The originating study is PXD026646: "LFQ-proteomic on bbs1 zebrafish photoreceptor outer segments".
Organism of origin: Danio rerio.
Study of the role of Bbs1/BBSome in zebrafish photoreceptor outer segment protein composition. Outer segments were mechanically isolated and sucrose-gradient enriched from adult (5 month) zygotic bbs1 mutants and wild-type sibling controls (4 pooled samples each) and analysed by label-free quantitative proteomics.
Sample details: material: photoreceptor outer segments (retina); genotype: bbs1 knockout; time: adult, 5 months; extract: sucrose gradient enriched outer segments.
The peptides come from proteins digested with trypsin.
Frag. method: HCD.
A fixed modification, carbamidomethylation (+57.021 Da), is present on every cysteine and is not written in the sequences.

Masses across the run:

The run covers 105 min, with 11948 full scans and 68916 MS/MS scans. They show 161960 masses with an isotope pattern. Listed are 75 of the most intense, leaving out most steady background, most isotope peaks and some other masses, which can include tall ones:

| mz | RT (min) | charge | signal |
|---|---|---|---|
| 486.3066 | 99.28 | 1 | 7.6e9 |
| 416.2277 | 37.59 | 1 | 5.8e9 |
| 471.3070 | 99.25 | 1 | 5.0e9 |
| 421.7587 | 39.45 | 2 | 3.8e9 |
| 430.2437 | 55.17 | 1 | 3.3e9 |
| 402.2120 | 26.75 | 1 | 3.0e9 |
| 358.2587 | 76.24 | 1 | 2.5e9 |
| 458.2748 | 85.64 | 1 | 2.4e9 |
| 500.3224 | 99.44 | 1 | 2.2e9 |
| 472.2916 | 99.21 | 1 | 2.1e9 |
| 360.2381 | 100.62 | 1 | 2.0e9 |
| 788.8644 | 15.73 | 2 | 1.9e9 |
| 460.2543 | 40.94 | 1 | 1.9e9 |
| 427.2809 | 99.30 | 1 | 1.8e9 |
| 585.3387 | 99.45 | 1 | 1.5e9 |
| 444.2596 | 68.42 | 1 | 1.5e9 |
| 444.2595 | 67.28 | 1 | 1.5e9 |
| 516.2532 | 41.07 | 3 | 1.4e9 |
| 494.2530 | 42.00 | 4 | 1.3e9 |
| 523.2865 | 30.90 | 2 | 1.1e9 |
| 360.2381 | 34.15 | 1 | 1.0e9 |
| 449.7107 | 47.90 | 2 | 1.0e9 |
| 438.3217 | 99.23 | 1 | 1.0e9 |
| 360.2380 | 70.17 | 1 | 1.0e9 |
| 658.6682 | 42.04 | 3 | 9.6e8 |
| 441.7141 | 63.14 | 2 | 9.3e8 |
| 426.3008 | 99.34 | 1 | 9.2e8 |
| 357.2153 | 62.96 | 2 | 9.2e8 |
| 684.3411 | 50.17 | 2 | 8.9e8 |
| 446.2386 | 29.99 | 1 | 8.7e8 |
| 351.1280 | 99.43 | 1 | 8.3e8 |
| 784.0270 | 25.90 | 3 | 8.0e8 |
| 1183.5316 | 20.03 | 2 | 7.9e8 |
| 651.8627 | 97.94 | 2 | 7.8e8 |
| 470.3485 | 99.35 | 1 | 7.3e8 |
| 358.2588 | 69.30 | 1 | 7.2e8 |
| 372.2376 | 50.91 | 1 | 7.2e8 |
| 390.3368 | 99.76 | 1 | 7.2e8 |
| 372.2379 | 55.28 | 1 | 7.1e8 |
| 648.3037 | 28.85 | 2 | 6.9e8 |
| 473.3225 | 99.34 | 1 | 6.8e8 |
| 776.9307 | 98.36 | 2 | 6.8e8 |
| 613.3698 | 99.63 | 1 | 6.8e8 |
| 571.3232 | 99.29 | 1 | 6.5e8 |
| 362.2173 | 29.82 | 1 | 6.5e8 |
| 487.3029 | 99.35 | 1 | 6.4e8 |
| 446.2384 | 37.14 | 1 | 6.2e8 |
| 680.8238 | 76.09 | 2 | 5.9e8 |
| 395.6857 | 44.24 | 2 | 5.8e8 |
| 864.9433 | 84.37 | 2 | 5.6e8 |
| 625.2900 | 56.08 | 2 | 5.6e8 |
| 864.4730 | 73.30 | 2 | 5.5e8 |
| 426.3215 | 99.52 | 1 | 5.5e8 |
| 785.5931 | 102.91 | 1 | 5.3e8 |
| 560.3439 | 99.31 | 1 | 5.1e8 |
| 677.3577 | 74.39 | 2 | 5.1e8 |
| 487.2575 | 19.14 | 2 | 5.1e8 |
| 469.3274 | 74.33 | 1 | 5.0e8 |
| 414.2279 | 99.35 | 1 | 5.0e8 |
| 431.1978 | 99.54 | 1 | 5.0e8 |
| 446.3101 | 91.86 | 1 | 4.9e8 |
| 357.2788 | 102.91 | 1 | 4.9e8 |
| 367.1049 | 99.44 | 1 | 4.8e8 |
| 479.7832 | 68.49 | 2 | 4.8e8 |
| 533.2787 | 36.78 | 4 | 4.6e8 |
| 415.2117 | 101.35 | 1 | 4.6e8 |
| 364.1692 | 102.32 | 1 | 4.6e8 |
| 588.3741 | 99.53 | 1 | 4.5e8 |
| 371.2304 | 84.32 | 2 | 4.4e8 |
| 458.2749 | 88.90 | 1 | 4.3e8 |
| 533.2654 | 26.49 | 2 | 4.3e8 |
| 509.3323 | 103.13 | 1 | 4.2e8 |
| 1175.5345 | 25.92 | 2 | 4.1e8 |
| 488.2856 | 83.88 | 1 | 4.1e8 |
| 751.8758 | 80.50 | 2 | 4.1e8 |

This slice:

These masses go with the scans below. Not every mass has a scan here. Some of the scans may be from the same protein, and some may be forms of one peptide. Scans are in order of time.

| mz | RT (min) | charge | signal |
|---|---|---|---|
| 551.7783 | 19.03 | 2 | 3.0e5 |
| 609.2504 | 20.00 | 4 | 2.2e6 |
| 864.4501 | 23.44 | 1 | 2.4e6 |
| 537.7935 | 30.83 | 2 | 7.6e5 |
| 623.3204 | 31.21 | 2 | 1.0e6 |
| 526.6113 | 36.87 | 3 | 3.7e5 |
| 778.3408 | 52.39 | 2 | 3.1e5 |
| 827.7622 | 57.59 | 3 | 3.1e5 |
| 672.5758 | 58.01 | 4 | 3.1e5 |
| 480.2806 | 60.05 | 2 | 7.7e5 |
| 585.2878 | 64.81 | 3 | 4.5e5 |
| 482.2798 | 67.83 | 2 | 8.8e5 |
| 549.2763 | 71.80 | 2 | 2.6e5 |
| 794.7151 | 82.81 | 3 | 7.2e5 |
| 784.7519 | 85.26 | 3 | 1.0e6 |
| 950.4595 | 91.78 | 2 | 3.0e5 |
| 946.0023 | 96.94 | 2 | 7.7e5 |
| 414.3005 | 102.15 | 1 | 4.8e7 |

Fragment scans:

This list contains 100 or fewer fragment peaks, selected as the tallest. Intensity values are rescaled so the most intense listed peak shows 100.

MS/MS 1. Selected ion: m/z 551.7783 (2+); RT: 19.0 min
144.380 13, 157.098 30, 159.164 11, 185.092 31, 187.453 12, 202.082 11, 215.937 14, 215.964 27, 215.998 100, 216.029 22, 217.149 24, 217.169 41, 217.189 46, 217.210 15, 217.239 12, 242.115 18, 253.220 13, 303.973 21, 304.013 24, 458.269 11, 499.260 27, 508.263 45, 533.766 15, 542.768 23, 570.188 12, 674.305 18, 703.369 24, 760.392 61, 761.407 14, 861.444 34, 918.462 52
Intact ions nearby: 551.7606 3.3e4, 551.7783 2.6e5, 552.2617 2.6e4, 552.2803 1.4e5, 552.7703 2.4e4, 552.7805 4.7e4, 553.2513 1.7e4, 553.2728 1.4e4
Rank 1: SPGTGSSASPVR
P(correct): 0.99
Next best: none close
Labelled peaks: 157.10: a2, 185.09: b2, 242.12: b3, 458.27: y4, 499.26: y11-H2O^2, 508.26: y11^2, 542.77: p-H2O^2, 703.37: y7, 760.39: y8, 861.44: y9, 918.46: y10

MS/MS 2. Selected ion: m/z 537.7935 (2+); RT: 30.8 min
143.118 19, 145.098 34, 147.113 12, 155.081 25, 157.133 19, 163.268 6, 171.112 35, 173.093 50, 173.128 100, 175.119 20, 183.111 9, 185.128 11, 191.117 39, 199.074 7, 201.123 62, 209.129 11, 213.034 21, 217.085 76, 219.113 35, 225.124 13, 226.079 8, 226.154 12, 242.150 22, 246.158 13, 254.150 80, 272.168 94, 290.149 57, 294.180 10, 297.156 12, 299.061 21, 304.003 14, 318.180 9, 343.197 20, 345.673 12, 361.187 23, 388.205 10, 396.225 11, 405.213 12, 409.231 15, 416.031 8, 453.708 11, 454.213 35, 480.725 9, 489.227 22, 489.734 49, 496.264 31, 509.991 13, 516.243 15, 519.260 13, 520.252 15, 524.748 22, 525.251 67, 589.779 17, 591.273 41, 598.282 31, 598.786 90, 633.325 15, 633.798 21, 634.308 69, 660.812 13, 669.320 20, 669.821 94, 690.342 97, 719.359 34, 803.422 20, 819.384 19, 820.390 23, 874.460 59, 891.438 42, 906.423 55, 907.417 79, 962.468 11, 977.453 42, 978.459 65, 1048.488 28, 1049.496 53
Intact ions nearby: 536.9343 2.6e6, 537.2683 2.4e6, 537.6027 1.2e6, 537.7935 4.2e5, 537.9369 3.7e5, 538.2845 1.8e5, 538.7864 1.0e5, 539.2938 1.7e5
Rank 1: TVAIVGESGGGK
P(correct): 0.99
Next best: none close
Labelled peaks: 147.11: y1, 173.13: a2, 183.11: b2-H2O, 201.12: b2, 254.15: b3-H2O, 318.18: y4, 345.67: y8^2, 405.21: y5, 516.24: y6-H2O, 591.27: y7, 690.34: y8, 803.42: y9, 874.46: y10
Likely also present: ATVAAFAASEGHSHPR, 3+, precursor 536.93. Ions: 173.09: b2, 175.12: y1, 343.20: b4, 409.23: y3, 496.26: y4, 633.33: y5, 819.38: y7, 977.45: y9, 1048.49: y10

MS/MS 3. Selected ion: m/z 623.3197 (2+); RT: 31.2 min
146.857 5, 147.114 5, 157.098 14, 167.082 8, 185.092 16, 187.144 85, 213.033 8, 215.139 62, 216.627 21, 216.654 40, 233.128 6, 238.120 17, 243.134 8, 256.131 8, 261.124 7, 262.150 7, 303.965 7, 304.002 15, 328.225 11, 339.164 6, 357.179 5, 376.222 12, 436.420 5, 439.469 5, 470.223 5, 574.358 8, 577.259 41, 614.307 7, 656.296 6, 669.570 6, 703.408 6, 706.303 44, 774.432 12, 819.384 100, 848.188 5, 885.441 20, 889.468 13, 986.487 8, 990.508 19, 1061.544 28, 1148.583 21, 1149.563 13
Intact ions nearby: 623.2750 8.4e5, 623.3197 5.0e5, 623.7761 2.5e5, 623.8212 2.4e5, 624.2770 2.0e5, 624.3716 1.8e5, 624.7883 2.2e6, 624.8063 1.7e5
Rank 1: PSATDAEVVSAAK
P(correct): 0.99
Next best: none close
Labelled peaks: 147.11: y1, 157.10: a2, 167.08: b2-H2O, 185.09: b2, 238.12: b3-H2O, 256.13: b3, 339.16: b4-H2O, 357.18: b4, 376.22: y4, 574.36: y6, 703.41: y7, 774.43: y8, 889.47: y9, 990.51: y10, 1061.54: y11, 1148.58: y12

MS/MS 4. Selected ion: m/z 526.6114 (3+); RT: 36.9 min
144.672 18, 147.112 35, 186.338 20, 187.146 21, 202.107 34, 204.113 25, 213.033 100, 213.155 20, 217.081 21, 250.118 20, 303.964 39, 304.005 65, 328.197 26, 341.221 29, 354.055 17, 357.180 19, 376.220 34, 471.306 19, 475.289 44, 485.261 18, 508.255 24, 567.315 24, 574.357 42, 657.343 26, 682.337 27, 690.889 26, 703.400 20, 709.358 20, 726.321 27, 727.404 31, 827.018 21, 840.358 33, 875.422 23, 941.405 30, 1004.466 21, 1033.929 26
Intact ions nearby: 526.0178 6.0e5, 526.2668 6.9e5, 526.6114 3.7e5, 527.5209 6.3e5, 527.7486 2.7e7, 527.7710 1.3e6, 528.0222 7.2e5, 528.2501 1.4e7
Compared with scan 3, this peptide measures about 332.19 Da heavier. Shared peaks include scan 3's y1, y4, y6 and y7.
Rank 1: FGKPSATDAEVVSAAK
P(correct): 0.90
Next best: none close
Labelled peaks: 147.11: y1, 357.18: int(PSAT), 376.22: y4, 475.29: y5, 574.36: y6, 703.40: y7, 875.42: b9, 1004.47: b10

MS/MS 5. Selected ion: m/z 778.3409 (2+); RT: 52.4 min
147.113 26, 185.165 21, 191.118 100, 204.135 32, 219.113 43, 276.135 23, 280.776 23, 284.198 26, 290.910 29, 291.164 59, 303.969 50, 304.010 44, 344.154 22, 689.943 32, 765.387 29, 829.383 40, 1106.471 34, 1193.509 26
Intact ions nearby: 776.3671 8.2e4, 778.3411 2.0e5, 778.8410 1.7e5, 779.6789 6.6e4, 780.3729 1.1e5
Rank 1: AFGSSYNYM(+15.99)DISGK
P(correct): 0.99
Next best: none close
Labelled peaks: 147.11: y1, 191.12: a2, 204.14: y2, 219.11: b2, 276.14: b3, 291.16: y3, 829.38: y7, 1106.47: y9, 1193.51: y10

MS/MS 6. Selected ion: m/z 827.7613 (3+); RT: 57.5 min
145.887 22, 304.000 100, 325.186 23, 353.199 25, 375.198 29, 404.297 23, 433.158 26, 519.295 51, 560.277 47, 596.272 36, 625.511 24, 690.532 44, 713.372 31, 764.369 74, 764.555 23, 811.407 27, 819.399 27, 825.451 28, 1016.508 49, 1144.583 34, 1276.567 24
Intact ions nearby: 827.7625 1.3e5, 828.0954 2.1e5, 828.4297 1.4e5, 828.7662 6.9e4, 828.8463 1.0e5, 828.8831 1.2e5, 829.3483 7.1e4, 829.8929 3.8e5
Rank 1: GAAVENAVIPASSAVQTQNINANNK
P(correct): 0.60
Next best: none close
Labelled peaks: 375.20: y3, 560.28: y5, 596.27: b7-NH3, 825.45: b9, 1016.51: y9, 1144.58: y10

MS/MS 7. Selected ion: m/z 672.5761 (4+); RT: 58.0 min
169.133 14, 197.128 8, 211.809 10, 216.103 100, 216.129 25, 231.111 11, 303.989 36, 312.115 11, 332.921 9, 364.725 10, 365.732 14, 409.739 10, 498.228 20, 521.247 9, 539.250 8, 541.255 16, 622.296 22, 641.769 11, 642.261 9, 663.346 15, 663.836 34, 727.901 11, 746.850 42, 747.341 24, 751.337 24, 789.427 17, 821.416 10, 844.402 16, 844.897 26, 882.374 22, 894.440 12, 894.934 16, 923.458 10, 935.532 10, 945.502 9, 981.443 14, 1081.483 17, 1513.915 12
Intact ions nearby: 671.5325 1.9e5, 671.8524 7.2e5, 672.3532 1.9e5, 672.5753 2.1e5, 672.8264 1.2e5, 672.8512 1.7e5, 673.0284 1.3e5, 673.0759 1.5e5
Rank 1: QFSSHPESDRQPLPVVMETASTDK isolated at M+1
P(correct): 0.60
Next best: none close
Labelled peaks: 521.25: y5, 622.30: y6, 641.77: b11-NH3^2, 751.34: y7, 844.40: b15-H2O^2, 844.90: b15-NH3^2, 882.37: y8, 981.44: y9

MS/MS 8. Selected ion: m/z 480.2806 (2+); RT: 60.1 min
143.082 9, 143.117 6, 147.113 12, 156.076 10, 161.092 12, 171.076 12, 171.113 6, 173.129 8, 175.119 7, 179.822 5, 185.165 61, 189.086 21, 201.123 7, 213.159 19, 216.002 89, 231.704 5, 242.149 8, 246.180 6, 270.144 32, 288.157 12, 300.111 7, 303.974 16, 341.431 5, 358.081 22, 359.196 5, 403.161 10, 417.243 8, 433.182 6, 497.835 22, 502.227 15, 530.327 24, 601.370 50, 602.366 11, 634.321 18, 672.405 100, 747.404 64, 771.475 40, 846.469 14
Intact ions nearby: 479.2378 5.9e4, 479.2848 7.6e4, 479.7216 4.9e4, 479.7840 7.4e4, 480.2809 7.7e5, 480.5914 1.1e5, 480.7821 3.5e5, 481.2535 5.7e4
Rank 1: STVAALLER
P(correct): 0.99
Next best: none close
Labelled peaks: 143.08: int(AA), 143.12: int(VA-CO), 161.09: a2, 171.08: b2-H2O, 171.11: int(VA), 173.13: int(TV-CO), 175.12: y1, 189.09: b2, 201.12: int(TV), 242.15: int(VAA), 270.14: b3-H2O, 288.16: b3, 359.20: b4, 417.24: y3, 530.33: y4, 601.37: y5, 672.41: y6, 771.48: y7

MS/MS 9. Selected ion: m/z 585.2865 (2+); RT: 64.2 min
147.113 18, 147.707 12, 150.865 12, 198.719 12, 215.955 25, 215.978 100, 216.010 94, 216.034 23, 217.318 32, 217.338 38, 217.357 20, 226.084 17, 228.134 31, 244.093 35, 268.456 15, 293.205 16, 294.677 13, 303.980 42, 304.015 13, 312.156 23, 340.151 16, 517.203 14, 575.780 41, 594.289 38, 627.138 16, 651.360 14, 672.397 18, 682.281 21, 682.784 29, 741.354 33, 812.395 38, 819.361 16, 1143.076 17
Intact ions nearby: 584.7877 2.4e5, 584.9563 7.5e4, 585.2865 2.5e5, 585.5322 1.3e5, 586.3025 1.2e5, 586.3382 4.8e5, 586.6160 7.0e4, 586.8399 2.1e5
Rank 1: QDIAFFDANK isolated at M+1
P(correct): 0.99
Next best: none close
Labelled peaks: 147.11: y1, 226.08: b2-H2O, 244.09: b2, 340.15: b3-NH3, 575.78: p-H2O^2, 594.29: y5, 741.35: y6, 812.40: y7, 819.36: b7-H2O

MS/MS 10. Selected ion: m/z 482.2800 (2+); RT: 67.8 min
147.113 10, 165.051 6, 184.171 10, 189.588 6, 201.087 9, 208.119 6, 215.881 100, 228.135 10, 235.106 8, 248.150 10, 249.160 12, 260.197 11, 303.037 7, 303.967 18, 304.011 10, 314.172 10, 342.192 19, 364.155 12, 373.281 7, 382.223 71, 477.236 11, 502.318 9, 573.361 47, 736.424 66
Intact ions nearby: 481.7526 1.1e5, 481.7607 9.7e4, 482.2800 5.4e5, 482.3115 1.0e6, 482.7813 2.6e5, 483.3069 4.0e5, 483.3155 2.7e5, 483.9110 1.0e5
Rank 1: GGLYAELIK
P(correct): 0.99
Next best: none close
Labelled peaks: 147.11: y1, 228.14: b3, 260.20: y2, 314.17: int(AEL), 373.28: y3, 477.24: int(LYAE), 502.32: y4, 573.36: y5, 736.42: y6

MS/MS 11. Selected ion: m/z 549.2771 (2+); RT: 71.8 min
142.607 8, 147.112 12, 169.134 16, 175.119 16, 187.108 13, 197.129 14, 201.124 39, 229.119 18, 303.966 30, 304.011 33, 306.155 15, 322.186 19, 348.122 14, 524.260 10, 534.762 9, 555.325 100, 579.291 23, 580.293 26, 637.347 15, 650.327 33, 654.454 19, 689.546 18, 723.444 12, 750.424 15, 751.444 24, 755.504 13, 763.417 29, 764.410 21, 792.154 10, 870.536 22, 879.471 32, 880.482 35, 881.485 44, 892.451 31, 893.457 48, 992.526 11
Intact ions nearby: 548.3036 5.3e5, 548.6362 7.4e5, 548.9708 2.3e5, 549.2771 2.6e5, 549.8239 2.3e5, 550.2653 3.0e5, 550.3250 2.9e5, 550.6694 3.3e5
Rank 1: AM(+15.99)ELLYWR
P(correct): 0.90
Next best: none close
Labelled peaks: 175.12: y1, 348.12: b3, 524.26: y3, 637.35: y4, 750.42: y5, 879.47: y6, 880.48: y6 M+1

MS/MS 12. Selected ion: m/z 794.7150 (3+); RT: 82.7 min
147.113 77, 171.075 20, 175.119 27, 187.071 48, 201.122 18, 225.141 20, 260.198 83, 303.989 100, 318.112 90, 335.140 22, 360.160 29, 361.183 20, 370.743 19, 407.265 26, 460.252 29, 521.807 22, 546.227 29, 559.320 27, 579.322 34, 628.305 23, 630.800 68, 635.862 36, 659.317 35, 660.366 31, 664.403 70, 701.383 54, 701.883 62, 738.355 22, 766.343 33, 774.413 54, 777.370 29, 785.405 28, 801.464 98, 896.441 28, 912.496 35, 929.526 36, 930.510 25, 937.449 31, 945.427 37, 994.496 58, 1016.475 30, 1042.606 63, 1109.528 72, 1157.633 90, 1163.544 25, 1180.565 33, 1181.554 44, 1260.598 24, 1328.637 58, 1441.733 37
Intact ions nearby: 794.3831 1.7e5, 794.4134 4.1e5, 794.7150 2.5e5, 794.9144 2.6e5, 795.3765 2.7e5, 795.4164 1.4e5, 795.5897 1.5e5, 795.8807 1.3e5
Rank 1: QANAHNFITGFADGYNTVVGER isolated at M+1
P(correct): 0.90
Next best: none close
Labelled peaks: 175.12: y1, 361.18: y3, 460.25: y4, 559.32: y5, 628.31: b12-NH3^2, 660.37: y6, 774.41: y7, 896.44: b8, 994.50: y9, 1109.53: y10, 1163.54: y11-NH3, 1180.57: y11

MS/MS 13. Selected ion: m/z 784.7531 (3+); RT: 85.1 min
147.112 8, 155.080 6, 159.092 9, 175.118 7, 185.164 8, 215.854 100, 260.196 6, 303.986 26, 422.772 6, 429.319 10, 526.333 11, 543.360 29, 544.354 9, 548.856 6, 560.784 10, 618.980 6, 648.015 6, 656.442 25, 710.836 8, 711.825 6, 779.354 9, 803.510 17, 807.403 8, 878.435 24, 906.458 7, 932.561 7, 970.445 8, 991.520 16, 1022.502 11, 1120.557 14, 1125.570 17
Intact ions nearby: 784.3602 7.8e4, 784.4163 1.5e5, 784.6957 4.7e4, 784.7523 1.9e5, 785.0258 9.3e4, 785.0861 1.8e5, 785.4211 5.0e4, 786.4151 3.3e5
Rank 1: unidentified

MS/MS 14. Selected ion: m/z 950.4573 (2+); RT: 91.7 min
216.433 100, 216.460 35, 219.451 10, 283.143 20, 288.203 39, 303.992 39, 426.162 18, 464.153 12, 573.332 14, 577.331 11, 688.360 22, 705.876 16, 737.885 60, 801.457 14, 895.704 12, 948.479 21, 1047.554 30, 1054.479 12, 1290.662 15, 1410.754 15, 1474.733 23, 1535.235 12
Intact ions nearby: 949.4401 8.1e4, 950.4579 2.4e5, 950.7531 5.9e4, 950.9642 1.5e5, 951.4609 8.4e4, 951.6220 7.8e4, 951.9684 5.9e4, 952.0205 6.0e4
Rank 1: FYDPSSGVVM(+15.99)LDGLDIR
P(correct): 0.99
Next best: none close
Labelled peaks: 283.14: a2, 288.20: y2, 426.16: b3, 573.33: y5, 688.36: y6, 705.88: y14-CH4SO^2, 737.89: y14^2, 801.46: y7, 948.48: y8, 1047.55: y9, 1290.66: y12, 1410.75: y14-CH4SO, 1474.73: y14

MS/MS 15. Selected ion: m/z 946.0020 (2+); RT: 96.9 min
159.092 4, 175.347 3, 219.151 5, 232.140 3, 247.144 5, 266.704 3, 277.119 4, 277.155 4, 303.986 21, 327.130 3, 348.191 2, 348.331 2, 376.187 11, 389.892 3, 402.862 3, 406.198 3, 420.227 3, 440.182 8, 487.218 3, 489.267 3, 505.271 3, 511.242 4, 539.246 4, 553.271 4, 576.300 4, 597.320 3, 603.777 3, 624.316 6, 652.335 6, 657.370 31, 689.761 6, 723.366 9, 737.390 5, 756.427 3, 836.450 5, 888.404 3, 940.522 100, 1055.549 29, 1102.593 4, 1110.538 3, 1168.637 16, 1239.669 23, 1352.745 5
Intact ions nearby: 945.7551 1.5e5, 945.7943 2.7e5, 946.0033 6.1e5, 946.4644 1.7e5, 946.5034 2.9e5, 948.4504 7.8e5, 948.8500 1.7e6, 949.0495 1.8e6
Rank 1: VFEYLALDPSVPLTGGGR
P(correct): 0.99
Next best: none close
Labelled peaks: 219.15: a2, 232.14: y2, 247.14: b2, 277.12: int(FE), 277.16: int(YL), 348.19: a3, 376.19: b3, 406.20: int(EYL), 440.18: int(FEY), 539.25: b4, 576.30: y12-NH3^2, 652.34: b5, 657.37: y7, 723.37: b6, 756.43: y8, 836.45: b7, 940.52: y10, 1055.55: y11, 1168.64: y12, 1239.67: y13, 1352.75: y14

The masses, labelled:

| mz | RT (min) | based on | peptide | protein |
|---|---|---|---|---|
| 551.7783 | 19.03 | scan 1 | SPGTGSSASPVR | rtn1b |
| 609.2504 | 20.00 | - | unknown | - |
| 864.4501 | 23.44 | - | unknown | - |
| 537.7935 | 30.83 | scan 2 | TVAIVGESGGGK | abcb8 |
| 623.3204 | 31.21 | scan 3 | PSATDAEVVSAAK | abcb8 |
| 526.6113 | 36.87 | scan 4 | FGKPSATDAEVVSAAK | abcb8 |
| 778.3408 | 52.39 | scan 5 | AFGSSYNYM(+15.99)DISGK | rtn1b |
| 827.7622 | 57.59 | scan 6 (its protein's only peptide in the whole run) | GAAVENAVIPASSAVQTQNINANNK (uncertain) | ctbp2l, if the peptide is right (rests on one peptide) |
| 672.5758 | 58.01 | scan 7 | QFSSHPESDRQPLPVVMETASTDK isolated at M+1 (uncertain) | rtn1b, if the peptide is right |
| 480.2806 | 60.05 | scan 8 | STVAALLER | abcb8 |
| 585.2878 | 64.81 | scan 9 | QDIAFFDANK isolated at M+1 | abcb8 |
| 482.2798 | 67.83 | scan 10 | GGLYAELIK | abcb8 |
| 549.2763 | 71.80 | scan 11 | AM(+15.99)ELLYWR | rtn1b |
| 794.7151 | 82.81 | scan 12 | QANAHNFITGFADGYNTVVGER isolated at M+1 | abcb8 |
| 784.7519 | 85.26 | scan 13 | unknown | - |
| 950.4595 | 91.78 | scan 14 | FYDPSSGVVM(+15.99)LDGLDIR | abcb8 |
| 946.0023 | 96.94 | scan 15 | VFEYLALDPSVPLTGGGR | abcb8 |
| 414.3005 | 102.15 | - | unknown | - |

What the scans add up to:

- Scans 1, 5 and 11: 3 peptides of Reticulon (rtn1b, F1R540). These scans cover residues 161-174, 245-256 and 580-587 of its 767 residues. Scan 7 may belong here too.
- Scans 2, 3, 4, 8, 9, 10, 12, 14 and 15: 9 peptides of Mitochondrial potassium channel ATP-binding subunit (abcb8, Q56A55). These scans cover residues 236-245, 443-460, 500-537, 569-606 and 698-706 of its 714 residues.